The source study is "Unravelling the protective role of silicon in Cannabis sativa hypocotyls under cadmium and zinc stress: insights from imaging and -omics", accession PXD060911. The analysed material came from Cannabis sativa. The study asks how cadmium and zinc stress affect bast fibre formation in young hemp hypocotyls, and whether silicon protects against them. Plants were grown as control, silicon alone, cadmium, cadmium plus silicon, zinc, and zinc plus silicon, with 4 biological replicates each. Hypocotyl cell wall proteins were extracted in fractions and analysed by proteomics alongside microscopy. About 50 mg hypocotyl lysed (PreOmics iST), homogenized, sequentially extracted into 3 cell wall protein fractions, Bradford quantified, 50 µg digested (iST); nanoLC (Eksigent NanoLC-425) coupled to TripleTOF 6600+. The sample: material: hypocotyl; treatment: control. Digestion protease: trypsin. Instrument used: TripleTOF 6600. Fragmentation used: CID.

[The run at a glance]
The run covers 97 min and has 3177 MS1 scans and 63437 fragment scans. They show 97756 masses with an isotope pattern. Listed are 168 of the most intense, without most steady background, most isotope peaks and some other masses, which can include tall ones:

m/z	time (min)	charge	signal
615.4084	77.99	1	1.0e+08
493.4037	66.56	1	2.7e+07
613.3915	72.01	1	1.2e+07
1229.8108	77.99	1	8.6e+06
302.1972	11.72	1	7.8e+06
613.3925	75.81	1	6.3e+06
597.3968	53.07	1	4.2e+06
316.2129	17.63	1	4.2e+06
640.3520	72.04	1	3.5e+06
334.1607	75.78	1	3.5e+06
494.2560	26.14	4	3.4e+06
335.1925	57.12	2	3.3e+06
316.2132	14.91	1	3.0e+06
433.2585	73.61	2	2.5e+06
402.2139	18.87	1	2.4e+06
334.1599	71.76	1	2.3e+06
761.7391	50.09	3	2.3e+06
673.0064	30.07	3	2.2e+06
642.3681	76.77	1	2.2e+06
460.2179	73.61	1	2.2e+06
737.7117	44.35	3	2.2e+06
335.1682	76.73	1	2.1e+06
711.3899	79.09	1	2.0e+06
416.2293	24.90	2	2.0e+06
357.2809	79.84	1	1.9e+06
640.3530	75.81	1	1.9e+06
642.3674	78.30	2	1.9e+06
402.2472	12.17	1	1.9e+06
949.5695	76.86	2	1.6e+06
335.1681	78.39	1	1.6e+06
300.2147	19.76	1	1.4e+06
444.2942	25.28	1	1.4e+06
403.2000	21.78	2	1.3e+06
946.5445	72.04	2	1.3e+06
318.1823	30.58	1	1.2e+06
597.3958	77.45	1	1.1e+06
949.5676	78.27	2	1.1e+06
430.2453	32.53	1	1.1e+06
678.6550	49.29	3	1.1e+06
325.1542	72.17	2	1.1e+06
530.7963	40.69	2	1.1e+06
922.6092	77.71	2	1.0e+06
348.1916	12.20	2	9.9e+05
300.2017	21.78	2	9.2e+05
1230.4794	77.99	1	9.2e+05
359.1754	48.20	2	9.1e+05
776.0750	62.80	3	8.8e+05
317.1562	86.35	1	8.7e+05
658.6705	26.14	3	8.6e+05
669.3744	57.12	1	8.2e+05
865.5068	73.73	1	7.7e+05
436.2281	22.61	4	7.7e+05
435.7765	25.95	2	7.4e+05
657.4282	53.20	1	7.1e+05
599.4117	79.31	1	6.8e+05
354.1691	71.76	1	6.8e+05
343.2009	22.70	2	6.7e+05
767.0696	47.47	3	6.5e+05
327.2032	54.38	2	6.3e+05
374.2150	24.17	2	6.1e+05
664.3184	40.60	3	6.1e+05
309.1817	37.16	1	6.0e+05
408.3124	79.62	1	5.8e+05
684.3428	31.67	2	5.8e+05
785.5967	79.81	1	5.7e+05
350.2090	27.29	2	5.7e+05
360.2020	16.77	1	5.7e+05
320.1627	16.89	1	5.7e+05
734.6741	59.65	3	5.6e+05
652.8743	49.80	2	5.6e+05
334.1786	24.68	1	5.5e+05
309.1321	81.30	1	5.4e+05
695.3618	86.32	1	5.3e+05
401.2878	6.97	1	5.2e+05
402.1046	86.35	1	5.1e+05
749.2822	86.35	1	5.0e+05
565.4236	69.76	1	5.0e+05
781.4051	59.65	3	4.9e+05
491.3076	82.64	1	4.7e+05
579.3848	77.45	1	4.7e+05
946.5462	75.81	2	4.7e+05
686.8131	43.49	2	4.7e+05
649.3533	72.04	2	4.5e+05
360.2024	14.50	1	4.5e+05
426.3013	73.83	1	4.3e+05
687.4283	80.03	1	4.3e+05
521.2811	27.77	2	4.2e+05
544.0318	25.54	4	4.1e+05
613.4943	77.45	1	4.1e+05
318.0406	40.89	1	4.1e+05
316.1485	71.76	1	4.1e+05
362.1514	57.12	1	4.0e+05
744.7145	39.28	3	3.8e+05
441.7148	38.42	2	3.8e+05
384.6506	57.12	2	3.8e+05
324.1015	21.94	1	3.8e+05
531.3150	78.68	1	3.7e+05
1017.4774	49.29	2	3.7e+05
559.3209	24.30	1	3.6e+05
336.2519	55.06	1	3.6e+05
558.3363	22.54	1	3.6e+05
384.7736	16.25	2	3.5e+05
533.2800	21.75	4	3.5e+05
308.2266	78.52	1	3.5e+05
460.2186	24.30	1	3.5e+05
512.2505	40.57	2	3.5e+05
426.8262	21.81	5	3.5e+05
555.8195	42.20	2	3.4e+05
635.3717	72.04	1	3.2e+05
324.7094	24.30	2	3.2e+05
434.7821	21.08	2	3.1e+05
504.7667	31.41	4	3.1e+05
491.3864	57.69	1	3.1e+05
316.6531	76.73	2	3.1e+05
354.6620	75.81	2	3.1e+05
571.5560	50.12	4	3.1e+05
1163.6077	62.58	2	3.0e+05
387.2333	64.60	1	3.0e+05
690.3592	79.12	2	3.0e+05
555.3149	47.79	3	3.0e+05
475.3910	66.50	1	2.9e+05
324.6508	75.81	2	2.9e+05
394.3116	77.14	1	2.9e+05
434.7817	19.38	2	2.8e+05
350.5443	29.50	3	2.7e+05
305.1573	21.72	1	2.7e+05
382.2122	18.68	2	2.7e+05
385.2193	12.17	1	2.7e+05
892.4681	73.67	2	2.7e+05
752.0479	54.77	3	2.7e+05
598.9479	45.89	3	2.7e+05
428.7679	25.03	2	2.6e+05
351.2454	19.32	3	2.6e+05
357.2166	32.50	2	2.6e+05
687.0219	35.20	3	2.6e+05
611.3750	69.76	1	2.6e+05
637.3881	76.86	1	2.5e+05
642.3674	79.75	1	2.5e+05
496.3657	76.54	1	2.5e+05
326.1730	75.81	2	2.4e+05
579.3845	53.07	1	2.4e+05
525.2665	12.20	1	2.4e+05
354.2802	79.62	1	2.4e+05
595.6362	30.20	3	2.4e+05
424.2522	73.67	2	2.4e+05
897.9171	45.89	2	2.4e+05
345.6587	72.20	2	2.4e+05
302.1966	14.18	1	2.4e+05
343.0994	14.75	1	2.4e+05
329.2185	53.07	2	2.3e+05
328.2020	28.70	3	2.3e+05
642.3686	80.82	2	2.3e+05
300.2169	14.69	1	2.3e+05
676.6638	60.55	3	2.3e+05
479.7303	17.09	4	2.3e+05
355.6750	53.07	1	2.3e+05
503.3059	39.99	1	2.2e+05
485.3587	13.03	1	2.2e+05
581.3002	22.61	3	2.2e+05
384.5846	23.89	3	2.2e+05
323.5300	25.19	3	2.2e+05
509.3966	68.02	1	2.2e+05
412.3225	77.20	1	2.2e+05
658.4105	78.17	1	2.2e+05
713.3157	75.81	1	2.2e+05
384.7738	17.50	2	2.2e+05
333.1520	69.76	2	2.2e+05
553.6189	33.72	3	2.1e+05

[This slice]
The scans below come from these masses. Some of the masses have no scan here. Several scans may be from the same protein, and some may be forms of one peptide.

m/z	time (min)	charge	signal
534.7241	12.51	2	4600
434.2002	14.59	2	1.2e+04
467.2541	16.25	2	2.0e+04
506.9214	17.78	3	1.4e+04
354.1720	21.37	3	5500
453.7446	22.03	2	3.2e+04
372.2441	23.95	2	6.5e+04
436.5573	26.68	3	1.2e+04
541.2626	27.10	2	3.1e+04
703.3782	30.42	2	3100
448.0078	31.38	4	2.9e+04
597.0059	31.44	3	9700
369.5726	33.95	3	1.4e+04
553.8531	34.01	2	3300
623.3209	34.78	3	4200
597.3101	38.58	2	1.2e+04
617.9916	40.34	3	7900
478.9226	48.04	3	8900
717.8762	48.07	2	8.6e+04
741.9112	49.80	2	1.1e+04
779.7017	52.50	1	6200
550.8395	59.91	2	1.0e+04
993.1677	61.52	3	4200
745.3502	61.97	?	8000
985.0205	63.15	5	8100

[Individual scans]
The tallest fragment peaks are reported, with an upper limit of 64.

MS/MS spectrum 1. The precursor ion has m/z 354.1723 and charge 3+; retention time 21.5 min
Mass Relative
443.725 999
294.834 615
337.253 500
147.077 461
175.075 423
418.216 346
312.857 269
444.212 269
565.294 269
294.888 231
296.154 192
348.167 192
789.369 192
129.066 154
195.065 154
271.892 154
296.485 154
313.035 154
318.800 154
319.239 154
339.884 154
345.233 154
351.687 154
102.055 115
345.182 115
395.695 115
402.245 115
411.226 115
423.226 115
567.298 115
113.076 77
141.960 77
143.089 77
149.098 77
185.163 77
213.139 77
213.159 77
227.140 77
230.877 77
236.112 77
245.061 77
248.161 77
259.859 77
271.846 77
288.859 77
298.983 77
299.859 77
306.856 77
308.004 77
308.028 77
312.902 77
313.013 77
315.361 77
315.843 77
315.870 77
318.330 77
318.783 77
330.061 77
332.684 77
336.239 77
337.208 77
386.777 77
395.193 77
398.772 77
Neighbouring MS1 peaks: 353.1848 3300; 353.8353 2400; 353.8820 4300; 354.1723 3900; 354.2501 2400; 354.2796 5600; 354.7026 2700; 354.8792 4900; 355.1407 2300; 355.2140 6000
Peak assignments: y7++ (443.73) | a2 (147.08) | b2 (175.08) | y3 (418.22) | y4 (565.29) | y7+++ (296.15) | precursor-H2O+++ (348.17) | y6 (789.37) | y7+++ 13C (296.49) | y5++ (351.69) | y6++ (395.19)
Interpretation: SSPSHFGWR - 80%
Protein: Pectate lyase (F8388_026626, A0A7J6F9E2), if the peptide is right

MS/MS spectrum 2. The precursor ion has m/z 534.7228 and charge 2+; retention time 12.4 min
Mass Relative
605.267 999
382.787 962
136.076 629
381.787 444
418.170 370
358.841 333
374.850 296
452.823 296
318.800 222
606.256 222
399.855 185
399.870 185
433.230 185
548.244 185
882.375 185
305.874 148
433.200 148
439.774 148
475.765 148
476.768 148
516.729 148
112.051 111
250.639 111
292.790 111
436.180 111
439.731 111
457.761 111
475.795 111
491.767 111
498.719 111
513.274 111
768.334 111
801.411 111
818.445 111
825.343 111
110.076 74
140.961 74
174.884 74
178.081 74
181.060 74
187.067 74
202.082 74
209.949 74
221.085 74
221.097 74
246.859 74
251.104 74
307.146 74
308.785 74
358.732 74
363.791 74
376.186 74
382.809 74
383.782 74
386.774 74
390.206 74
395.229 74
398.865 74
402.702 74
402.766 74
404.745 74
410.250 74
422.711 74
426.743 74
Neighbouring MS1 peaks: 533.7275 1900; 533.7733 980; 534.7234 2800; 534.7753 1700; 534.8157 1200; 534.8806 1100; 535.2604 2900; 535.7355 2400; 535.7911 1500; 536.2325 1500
Peak assignments: y7 (605.27) | imm. Y (136.08) | y5 (433.23) | y6 (548.24) | y10 (882.38) | y8 (768.33) | y9 (825.34) | b2 (187.07) | int GGS (202.08) | y4 (376.19)
Interpretation: EGGGYGDGGGSR - 95%
Protein: RRM domain-containing protein (A0A803QY14)

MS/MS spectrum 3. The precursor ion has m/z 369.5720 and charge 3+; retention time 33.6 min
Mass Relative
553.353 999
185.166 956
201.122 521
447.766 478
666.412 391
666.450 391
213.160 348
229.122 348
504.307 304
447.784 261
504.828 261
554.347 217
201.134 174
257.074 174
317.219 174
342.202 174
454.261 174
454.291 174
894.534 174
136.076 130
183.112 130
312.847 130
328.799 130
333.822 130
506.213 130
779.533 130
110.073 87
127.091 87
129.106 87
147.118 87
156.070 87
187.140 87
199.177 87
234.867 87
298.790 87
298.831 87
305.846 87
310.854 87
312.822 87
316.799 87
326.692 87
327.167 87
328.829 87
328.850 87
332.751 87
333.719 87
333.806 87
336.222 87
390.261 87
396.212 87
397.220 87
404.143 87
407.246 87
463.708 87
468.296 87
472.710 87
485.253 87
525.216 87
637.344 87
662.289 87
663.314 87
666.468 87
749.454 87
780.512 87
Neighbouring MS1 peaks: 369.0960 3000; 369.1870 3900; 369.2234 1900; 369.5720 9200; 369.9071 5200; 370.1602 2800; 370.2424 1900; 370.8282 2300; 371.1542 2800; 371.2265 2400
Peak assignments: y5 (553.35) | a2 (185.17) | y2-NH3 (201.12) | y8++ (447.77) | y6 (666.41) | b2 (213.16) | int ID (229.12) | y9++ (504.31) | b5 (554.35) | y3 (317.22) | int IDL (342.20) | y4 (454.29) | y8 (894.53) | y7 (779.53) | imm. H (110.07) | y1-H2O (129.11) | y1 (147.12) | y6++ (333.72) | y7++ (390.26) | int VHVA (407.25)
Interpretation: VIDLIVHVAK - 99%
Protein: glyceraldehyde-3-phosphate dehydrogenase (phosphorylating) (A0A803P8F1)

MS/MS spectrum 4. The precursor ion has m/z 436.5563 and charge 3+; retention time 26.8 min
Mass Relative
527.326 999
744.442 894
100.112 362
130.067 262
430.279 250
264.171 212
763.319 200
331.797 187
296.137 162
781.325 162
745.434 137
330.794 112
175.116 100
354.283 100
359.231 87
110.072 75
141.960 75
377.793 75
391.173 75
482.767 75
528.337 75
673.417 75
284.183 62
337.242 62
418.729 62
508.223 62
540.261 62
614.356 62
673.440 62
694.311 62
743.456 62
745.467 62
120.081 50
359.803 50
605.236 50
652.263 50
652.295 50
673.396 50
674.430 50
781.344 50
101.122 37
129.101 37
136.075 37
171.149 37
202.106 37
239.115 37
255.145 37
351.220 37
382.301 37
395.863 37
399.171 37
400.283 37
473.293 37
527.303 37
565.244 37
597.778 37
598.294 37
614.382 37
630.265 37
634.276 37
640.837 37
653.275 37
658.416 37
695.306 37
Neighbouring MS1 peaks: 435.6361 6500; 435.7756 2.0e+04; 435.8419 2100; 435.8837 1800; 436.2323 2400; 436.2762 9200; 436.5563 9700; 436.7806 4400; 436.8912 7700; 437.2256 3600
Peak assignments: y5 (527.33) | y4 (430.28) | y5++ (264.17) | b7-H2O (763.32) | b3 (296.14) | b7 (781.33) | y1 (175.12) | y3 (359.23) | imm. H (110.07) | b7++ (391.17) | y5 13C (528.34) | b5 (508.22) | y6 (614.36) | b6 (694.31) | int PDW (399.17) | b6 13C (695.31)
Interpretation: SAHPDWSPAAIR - 99%
Protein: Subtilisin-like protease SBT1.6 (F8388_014208, A0A7J6GLM7)

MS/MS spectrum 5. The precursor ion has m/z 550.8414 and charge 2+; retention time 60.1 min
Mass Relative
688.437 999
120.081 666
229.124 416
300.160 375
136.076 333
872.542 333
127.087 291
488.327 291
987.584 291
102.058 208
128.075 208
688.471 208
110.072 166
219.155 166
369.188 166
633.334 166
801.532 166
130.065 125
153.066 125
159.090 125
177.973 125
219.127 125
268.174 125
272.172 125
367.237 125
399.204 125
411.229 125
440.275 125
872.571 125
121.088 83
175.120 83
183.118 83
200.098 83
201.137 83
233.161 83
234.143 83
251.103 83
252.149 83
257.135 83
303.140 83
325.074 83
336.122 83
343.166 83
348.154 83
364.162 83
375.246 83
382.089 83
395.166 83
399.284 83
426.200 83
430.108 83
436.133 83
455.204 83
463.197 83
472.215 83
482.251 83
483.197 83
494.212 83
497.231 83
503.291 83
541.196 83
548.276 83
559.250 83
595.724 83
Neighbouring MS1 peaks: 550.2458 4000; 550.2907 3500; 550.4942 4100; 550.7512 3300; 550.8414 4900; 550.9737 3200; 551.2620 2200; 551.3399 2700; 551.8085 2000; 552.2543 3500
Peak assignments: y6 (688.44) | b2 (229.12) | b3 (300.16) | y8 (872.54) | y4 (488.33) | y9 (987.58) | y7 (801.53) | a3 (272.17) | y1 (175.12) | y3 (375.25) | b5-H2O (482.25)
Interpretation: LDALSILSLR - 99%
Protein: Protein kinase domain-containing protein (F8388_009756, A0A7J6H342)

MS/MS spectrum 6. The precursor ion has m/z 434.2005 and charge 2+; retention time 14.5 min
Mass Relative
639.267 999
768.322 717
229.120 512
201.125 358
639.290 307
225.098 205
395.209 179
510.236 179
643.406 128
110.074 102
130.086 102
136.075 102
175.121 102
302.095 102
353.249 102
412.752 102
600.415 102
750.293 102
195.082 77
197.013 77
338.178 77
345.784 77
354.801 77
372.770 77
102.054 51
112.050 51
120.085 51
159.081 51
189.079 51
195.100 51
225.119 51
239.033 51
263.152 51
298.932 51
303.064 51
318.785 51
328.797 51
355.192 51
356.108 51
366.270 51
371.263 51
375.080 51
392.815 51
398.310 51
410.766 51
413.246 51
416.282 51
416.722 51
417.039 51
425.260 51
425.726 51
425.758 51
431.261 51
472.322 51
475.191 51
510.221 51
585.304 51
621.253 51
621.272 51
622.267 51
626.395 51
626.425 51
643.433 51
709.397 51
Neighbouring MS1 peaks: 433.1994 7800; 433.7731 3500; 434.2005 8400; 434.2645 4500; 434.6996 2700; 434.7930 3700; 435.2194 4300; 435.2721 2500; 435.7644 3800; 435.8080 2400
Peak assignments: y6 (768.32) | b2 (229.12) | a2 (201.13) | y3 (395.21) | y4 (510.24) | imm. Y (136.08) | y1 (175.12) | int EDG (302.10) | imm. E (102.05) | y5-H2O (621.27)
Interpretation: VEEDGYR - 95%
Protein: Acid phosphatase (F8388_023985, A0A7J6EUM8)

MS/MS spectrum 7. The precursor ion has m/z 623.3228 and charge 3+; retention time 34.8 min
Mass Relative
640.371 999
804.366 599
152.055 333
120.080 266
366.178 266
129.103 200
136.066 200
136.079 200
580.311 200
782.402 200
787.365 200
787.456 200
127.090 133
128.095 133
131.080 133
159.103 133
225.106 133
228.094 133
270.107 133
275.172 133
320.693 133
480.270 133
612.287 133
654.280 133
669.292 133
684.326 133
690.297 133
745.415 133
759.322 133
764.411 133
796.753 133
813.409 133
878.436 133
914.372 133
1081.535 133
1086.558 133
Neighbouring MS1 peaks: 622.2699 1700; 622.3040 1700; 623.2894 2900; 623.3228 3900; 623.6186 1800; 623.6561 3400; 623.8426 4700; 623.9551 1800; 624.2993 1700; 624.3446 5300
Peak assignments: y6 (640.37) | imm. F (120.08) | b3 (366.18) | y16+++ (580.31) | b7 (782.40) | y7 (787.46) | y6++ (320.69) | b5 (612.29) | b6 (669.29) | b8-H2O (878.44) | b10 (1081.54) | y10 (1086.56)
Interpretation: EHVVM[Oxidation]GINGQFPGPTIR - 90%
Protein: L-ascorbate oxidase (G4B88_020313, A0A7J6EME0)

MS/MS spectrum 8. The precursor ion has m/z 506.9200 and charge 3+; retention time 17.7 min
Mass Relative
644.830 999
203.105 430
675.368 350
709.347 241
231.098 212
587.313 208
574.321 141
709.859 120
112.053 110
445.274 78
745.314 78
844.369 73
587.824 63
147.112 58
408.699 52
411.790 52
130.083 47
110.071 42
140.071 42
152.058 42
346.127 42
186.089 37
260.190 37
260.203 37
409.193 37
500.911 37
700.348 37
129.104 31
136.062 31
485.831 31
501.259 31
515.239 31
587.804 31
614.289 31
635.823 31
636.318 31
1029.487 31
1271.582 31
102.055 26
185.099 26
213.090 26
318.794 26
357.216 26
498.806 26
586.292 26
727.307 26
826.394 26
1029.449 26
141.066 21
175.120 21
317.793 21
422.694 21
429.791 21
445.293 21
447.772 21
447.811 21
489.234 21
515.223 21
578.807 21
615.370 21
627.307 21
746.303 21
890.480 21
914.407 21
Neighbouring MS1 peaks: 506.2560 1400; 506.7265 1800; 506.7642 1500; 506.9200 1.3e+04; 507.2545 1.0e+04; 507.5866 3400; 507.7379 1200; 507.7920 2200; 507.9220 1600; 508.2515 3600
Peak assignments: y11++ (644.83) | a2 (203.11) | y6 (675.37) | y12++ (709.35) | b2 (231.10) | y10++ (587.31) | y5 (574.32) | y12++ 13C (709.86) | y4 (445.27) | b6 (745.31) | b7 (844.37) | y10++ 13C (587.82) | y1 (147.11) | y1-NH3 (130.08) | b3 (346.13) | int AN (186.09) | y2 (260.19) | precursor-H2O+++ (500.91) | y12-H2O++ (700.35) | y1-H2O (129.10) | y11-H2O++ (635.82) | y11-NH3++ (636.32) | imm. E (102.06) | b2-H2O (213.09) | y3-NH3 (357.22) | b6-H2O (727.31) | b7++ (422.69) | int DQRD (515.22) | y10-NH3++ (578.81)
Interpretation: TEDQRDVTEANLK - 95%
Protein: Acid phosphatase (F8388_023985, A0A7J6EUM8)

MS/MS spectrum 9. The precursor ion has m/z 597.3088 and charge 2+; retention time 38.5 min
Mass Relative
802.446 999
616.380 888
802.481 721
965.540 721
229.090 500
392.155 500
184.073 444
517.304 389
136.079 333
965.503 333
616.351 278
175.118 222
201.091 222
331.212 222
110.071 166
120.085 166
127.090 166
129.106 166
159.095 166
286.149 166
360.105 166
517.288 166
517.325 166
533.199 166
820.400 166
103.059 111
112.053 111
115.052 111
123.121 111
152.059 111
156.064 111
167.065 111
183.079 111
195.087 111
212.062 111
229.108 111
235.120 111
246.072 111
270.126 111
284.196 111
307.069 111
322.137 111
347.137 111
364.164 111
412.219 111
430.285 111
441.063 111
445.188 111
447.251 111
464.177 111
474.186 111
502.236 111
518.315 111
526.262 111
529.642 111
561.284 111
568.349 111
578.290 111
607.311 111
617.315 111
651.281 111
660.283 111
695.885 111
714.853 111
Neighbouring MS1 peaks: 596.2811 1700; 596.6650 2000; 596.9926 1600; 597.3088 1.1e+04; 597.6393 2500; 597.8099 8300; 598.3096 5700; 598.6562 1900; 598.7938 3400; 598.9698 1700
Peak assignments: y7 (802.45) | y6 (616.38) | b2 (229.09) | b3 (392.16) | y5 (517.30) | y8 (965.50) | y1 (175.12) | a2 (201.09) | y3 (331.21) | b2-NH3 (212.06) | a3 (364.16) | y4 (430.29) | y5 13C (518.32) | b5-NH3 (660.28)
Interpretation: NNYWVSVGVR - 99%
Protein: L-ascorbate oxidase (G4B88_020313, A0A7J6EME0)

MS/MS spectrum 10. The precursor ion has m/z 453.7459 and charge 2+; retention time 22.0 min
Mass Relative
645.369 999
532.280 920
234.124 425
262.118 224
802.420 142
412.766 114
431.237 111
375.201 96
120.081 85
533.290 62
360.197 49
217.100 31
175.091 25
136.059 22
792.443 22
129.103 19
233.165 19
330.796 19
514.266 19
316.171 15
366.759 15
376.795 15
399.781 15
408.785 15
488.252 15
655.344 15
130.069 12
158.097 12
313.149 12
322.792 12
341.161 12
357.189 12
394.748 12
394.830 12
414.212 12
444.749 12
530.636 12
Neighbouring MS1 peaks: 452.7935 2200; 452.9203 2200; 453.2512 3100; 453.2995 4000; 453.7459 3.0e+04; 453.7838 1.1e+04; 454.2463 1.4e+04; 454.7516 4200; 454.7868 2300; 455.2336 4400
Peak assignments: y6 (645.37) | y5 (532.28) | a2 (234.12) | b2 (262.12) | y4 (431.24) | b3 (375.20) | imm. F (120.08) | y5 13C (533.29) | y3 (360.20) | y7 (792.44) | y5-H2O (514.27) | y1-NH3 (158.10) | b3-H2O (357.19) | y4-NH3 (414.21) | precursor-H2O++ (444.75)
Interpretation: NFITAQGR - 99%
Protein: Pectinesterase (G4B88_000155, A0A7J6GKM2)

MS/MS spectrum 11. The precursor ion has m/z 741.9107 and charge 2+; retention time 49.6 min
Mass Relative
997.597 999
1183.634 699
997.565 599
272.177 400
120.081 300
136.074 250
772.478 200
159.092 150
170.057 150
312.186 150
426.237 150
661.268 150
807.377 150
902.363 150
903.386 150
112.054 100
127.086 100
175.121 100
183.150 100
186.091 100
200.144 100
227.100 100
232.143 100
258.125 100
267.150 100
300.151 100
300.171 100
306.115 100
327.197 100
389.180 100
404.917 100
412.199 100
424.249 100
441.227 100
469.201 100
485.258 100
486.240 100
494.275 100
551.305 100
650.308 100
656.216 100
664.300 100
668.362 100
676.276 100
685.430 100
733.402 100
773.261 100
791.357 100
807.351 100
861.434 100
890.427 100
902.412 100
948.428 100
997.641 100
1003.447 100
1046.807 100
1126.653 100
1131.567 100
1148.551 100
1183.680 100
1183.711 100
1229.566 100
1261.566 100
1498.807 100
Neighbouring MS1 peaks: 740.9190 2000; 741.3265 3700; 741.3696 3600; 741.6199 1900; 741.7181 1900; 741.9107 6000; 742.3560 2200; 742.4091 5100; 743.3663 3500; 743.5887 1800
Peak assignments: y11 (1183.63) | y9 (997.57) | a2 (272.18) | y7 (772.48) | imm. W (159.09) | int PQSL (426.24) | y1 (175.12) | y2 (232.14) | b2 (300.17) | b4 (486.24) | y6 (685.43) | precursor-NH3++ (733.40) | y10 (1126.65)
Interpretation: WIGEPQSLLLNGR - 99%
Protein: L-ascorbate oxidase (G4B88_020313, A0A7J6EME0)

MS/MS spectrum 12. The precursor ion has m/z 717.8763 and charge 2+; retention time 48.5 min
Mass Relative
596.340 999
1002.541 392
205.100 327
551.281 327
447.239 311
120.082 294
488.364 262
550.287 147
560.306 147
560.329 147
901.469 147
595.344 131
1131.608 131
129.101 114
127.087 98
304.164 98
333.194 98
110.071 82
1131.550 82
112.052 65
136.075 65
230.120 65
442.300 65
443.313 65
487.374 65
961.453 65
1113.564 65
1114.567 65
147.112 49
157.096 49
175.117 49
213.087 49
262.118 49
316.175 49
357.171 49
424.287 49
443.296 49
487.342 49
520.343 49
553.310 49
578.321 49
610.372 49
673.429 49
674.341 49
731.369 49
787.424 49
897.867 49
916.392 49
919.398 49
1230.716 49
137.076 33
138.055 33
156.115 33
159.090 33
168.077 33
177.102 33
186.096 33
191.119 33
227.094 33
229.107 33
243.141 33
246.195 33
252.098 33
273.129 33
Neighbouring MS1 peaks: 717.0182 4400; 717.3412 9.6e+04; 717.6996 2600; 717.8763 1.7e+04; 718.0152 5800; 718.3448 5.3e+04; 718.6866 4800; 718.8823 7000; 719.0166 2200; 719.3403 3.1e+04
Peak assignments: y8 (1002.54) | b2 (205.10) | y3 (447.24) | imm. F (120.08) | y4 (560.33) | y7 (901.47) | y9 (1131.61) | y1-H2O (129.10) | b3 (304.16) | y2 (333.19) | y9-H2O (1113.56) | y9-NH3 (1114.57) | y1 (147.11) | y2-NH3 (316.18) | y5 (673.43) | y6 (787.42) | imm. W (159.09) | a2 (177.10)
Interpretation: FGVETNNIINWK - 99%
Protein: Acid phosphatase (F8388_023985, A0A7J6EUM8)

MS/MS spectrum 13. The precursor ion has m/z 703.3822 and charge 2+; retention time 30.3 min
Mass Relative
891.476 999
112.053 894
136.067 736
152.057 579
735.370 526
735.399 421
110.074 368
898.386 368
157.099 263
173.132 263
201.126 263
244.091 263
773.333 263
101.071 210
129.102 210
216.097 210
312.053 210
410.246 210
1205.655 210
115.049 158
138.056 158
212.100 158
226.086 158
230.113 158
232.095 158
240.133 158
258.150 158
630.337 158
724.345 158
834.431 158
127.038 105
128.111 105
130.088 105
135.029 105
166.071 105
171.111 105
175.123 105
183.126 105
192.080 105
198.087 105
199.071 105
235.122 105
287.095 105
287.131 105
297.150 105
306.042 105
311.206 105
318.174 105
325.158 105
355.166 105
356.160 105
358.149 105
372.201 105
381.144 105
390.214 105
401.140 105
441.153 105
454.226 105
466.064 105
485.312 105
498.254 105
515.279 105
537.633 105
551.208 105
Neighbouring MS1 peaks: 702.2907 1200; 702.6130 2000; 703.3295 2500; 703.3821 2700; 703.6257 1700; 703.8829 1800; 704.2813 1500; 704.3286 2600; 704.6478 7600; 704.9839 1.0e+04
Peak assignments: y8 (891.48) | y6 (735.37) | a2 (173.13) | b2 (201.13) | y11 (1205.66) | y7 (834.43) | y1 (175.12) | b5-NH3 (498.25) | b5 (515.28)
Interpretation: TVTNVGVPNSVYR - 80%
Protein: Subtilisin-like protease SBT1.6 (F8388_014208, A0A7J6GLM7), if the peptide is right

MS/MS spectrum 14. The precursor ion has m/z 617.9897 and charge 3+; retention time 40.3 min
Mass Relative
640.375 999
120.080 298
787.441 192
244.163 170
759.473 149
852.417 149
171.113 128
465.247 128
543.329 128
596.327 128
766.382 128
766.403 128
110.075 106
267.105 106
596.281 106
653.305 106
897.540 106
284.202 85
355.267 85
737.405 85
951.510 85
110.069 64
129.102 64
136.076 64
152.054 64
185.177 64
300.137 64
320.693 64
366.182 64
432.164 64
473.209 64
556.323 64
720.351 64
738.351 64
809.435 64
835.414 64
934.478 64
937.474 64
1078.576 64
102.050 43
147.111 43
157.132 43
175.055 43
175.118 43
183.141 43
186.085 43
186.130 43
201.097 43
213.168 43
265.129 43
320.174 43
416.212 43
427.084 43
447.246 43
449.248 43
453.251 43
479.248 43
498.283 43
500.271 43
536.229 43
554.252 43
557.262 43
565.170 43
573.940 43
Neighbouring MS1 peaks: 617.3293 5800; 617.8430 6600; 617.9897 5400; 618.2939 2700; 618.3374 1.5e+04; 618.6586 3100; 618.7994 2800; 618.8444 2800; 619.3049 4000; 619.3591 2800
Against scan 7, this peptide measures about 16.00 Da lighter. Shared peaks include scan 7's b3, y6, y6++ and y7. Moved by the same mass: scan 7's b5 to 596.28, b6 to 653.31.
Peak assignments: y6 (640.38) | imm. F (120.08) | y7 (787.44) | int GI (171.11) | b4 (465.25) | y5 (543.33) | b7 (766.38) | b2 (267.11) | b5 (596.28) | b6 (653.31) | imm. H (110.07) | y6++ (320.69) | b3 (366.18) | b9 (937.47) | y1 (175.12) | int GQ (186.09) | y3-H2O++ (186.13) | b4-H2O (447.25) | y8-H2O++ (449.25)
Interpretation: EHVVMGINGQFPGPTIR - 99%
Protein: L-ascorbate oxidase (G4B88_020313, A0A7J6EME0)

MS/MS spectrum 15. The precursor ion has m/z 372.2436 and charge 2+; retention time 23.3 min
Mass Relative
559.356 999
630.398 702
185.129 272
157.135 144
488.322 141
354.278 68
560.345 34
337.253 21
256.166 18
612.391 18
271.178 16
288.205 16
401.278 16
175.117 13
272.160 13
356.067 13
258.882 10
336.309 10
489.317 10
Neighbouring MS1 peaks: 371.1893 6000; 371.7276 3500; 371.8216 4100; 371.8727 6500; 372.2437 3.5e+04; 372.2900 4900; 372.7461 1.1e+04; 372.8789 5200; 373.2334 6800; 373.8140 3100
Peak assignments: y5 (559.36) | y6 (630.40) | b2 (185.13) | a2 (157.14) | y4 (488.32) | b3 (256.17) | y6-H2O (612.39) | y2-NH3 (271.18) | y2 (288.21) | y3 (401.28) | y1 (175.12) | int ASL (272.16) | y4 13C (489.32)
Interpretation: IAASLIR - 95%
Protein: Peroxidase (F8388_003171, A0A7J6EVZ9)

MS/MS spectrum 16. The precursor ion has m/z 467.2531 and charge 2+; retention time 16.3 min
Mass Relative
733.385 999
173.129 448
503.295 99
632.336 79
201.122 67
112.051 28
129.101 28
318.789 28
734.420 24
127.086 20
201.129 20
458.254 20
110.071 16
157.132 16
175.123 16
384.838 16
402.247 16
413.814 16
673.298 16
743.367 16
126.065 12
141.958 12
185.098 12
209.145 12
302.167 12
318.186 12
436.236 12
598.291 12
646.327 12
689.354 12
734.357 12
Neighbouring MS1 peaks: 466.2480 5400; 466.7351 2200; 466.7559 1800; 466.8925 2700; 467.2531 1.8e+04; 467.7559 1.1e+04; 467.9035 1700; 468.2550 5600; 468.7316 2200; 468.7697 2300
Peak assignments: y6 (733.39) | a2 (173.13) | y4 (503.30) | y5 (632.34) | b2 (201.12) | precursor-H2O++ (458.25) | y1 (175.12) | y3 (402.25) | b3 (302.17)
Interpretation: TVTETNLR - 85%
Protein: Acid phosphatase (F8388_023985, A0A7J6EUM8)

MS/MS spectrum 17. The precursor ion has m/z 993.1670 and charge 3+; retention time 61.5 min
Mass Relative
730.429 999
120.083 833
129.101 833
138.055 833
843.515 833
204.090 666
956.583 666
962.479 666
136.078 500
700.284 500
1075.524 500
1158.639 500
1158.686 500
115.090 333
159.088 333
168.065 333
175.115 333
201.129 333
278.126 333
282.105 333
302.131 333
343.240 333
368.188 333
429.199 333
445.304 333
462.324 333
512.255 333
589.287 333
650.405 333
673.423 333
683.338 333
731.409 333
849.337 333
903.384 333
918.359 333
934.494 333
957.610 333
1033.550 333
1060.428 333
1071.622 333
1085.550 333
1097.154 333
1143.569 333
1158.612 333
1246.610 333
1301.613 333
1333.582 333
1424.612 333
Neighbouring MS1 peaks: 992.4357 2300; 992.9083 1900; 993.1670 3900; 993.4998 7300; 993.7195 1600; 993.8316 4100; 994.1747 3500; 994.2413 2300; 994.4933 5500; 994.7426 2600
Peak assignments: y7 (730.43) | y8 (843.52) | y9 (956.58) | b8 (962.48) | imm. Y (136.08) | b9 (1075.52) | y11 (1158.64) | y1 (175.12) | a2 (201.13) | y6 (673.42) | y10 (1071.62) | b11 (1246.61) | y24-H2O++ (1301.61)
Interpretation: VEEDGYRIIGNSGDQWSDLLGTNIGLR - 90%
Protein: Acid phosphatase (F8388_023985, A0A7J6EUM8)

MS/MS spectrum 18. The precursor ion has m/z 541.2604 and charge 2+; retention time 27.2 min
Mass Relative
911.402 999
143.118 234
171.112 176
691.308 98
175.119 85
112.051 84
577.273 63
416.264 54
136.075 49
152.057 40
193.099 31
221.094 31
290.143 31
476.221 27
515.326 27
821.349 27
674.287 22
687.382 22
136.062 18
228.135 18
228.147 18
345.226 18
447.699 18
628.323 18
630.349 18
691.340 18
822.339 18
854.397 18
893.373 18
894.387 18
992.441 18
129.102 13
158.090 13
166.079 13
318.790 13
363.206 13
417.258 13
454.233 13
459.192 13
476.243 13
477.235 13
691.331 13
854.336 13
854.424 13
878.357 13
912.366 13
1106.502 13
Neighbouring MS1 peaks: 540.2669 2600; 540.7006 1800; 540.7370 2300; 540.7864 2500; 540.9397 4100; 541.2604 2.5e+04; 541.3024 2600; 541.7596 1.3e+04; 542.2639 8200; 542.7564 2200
Peak assignments: y7 (911.40) | a2 (143.12) | b2 (171.11) | y5 (691.31) | y1 (175.12) | y4 (577.27) | imm. Y (136.08) | int GY-CO (193.10) | int GY (221.09) | y2 (290.14) | y3 (476.22) | y5-NH3 (674.29) | b3 (228.14) | y7-NH3++ (447.70) | y6 (854.40) | y7-H2O (893.37) | y7-NH3 (894.39) | y8-H2O (992.44) | y1-NH3 (158.09) | y3-NH3 (459.19)
Interpretation: AVGYNTWDR - 99%
Protein: Acid phosphatase (F8388_023985, A0A7J6EUM8)

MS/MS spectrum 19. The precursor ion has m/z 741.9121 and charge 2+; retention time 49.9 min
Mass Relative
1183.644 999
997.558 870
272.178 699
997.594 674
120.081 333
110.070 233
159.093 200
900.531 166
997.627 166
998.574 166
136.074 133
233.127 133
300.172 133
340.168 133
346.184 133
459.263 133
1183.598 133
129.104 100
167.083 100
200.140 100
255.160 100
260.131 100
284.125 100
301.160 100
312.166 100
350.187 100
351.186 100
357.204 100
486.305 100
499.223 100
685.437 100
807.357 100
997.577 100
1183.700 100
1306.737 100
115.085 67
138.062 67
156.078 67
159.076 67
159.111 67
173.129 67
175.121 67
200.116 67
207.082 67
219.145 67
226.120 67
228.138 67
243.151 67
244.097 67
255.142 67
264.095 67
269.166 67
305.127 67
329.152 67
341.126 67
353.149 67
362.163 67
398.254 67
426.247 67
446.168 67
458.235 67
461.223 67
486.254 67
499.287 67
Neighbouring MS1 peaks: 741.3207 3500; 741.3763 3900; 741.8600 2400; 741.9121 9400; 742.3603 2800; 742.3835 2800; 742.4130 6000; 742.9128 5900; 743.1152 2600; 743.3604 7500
Same precursor as scan 11 and at about the same time. Recurring here: scan 11's b2, y1, y6, y9 and y11.
Peak assignments: y11 (1183.64) | a2 (272.18) | imm. W (159.09) | y8 (900.53) | b2 (300.17) | y3 (346.18) | y4 (459.26) | int GEP (284.13) | y6 (685.44) | y9 (997.58) | y1 (175.12) | y3-NH3 (329.15) | y9++ (499.29)
Interpretation: WIGEPQSLLLNGR - 99%
Protein: L-ascorbate oxidase (G4B88_020313, A0A7J6EME0)

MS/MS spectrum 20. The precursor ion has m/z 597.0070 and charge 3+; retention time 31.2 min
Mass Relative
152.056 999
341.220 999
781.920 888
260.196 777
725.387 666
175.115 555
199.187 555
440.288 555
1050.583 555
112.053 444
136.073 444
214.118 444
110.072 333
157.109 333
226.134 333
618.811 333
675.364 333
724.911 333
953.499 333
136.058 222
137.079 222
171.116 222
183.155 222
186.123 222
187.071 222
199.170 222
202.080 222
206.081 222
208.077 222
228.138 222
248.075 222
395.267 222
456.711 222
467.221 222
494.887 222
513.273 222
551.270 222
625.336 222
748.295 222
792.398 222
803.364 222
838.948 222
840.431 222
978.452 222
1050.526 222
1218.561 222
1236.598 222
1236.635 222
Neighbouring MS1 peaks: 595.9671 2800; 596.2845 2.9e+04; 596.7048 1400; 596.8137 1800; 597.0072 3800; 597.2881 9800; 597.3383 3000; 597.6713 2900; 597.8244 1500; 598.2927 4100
Peak assignments: b3 (341.22) | y14++ (781.92) | y2 (260.20) | y6 (725.39) | a2 (199.19) | b4 (440.29) | y9 (1050.58) | int NV (214.12) | imm. H (110.07) | y11++ (618.81) | y12++ (675.36) | y13++ (724.91) | y8 (953.50) | int IG (171.12) | int NV-CO (186.12) | int GE (187.07) | int IN (228.14) | y7 (840.43) | y11 (1236.64)
Interpretation: IINVIGEPIDHRGDIK - 99%
Protein: ATP synthase subunit beta (F8388_021670, A0A7J6DXU4)

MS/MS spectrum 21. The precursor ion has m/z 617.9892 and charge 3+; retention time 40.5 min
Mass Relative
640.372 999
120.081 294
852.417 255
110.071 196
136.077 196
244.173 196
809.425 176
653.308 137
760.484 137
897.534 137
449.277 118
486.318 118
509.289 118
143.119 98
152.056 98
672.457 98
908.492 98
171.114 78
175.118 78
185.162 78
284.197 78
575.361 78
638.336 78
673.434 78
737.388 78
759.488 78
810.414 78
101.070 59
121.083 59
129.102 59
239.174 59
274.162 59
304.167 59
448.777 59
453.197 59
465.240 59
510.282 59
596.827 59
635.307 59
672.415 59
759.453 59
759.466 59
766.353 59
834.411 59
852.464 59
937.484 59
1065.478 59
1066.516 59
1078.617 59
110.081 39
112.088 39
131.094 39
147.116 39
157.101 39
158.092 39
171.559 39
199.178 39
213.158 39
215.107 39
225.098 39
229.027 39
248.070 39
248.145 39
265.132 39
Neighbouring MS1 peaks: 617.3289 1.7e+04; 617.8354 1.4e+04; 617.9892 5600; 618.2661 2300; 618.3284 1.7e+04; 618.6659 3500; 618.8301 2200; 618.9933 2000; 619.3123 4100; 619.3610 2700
The same precursor as scan 14 and at about the same time. Recurring here: that scan's b4, b6, b9, y1 and y6.
Peak assignments: y6 (640.37) | imm. F (120.08) | imm. H (110.07) | b6 (653.31) | y4 (486.32) | y1 (175.12) | imm. Q (101.07) | imm. F 13C (121.08) | b4 (465.24) | b6-H2O (635.31) | b9 (937.48) | b10 (1065.48) | imm. R-NH3 (112.09) | y1-NH3 (158.09)
Interpretation: EHVVMGINGQFPGPTIR - 90%
Protein: L-ascorbate oxidase (G4B88_020313, A0A7J6EME0)

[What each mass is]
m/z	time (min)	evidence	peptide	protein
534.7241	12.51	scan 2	EGGGYGDGGGSR	RRM domain-containing protein (A0A803QY14)
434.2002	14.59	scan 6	VEEDGYR	Acid phosphatase (A0A7J6EUM8)
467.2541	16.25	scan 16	TVTETNLR	Acid phosphatase (A0A7J6EUM8)
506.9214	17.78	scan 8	TEDQRDVTEANLK	Acid phosphatase (A0A7J6EUM8)
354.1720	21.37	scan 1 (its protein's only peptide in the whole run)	SSPSHFGWR (uncertain)	Pectate lyase (A0A7J6F9E2), if the peptide is right (rests on one peptide)
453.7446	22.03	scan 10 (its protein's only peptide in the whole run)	NFITAQGR	Pectinesterase (A0A7J6GKM2) (rests on one peptide)
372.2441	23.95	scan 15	IAASLIR	Peroxidase (A0A7J6EVZ9)
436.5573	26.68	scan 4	SAHPDWSPAAIR	Subtilisin-like protease SBT1.6 (A0A7J6GLM7)
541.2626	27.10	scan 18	AVGYNTWDR	Acid phosphatase (A0A7J6EUM8)
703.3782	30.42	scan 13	TVTNVGVPNSVYR (uncertain)	Subtilisin-like protease SBT1.6 (A0A7J6GLM7), if the peptide is right
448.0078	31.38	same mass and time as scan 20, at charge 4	IINVIGEPIDHRGDIK	ATP synthase subunit beta (A0A7J6DXU4)
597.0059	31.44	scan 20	IINVIGEPIDHRGDIK	ATP synthase subunit beta (A0A7J6DXU4)
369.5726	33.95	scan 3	VIDLIVHVAK	glyceraldehyde-3-phosphate dehydrogenase (phosphorylating) (A0A803P8F1)
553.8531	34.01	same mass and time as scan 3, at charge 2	VIDLIVHVAK	glyceraldehyde-3-phosphate dehydrogenase (phosphorylating) (A0A803P8F1)
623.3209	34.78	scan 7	EHVVM[Oxidation]GINGQFPGPTIR	L-ascorbate oxidase (A0A7J6EME0)
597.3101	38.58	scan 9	NNYWVSVGVR	L-ascorbate oxidase (A0A7J6EME0)
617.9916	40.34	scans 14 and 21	EHVVMGINGQFPGPTIR	L-ascorbate oxidase (A0A7J6EME0)
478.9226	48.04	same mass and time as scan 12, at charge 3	FGVETNNIINWK	Acid phosphatase (A0A7J6EUM8)
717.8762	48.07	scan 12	FGVETNNIINWK	Acid phosphatase (A0A7J6EUM8)
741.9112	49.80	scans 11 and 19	WIGEPQSLLLNGR	L-ascorbate oxidase (A0A7J6EME0)
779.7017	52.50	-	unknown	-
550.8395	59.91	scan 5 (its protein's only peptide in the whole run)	LDALSILSLR	Protein kinase domain-containing protein (A0A7J6H342) (rests on one peptide)
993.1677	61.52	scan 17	VEEDGYRIIGNSGDQWSDLLGTNIGLR	Acid phosphatase (A0A7J6EUM8)
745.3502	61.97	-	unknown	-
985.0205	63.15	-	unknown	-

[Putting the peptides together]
- Scans 6, 8, 12, 16, 17 and 18: 6 peptides of Acid phosphatase (F8388_023985, A0A7J6EUM8). These scans cover residues 55-66, 179-200, 220-246 and 428-435 of its 506 residues.
- Scans 7, 9, 11, 14, 19 and 21: 3 peptides of L-ascorbate oxidase (G4B88_020313, A0A7J6EME0). These scans cover residues 55-71, 197-209 and 309-318 of its 1169 residues.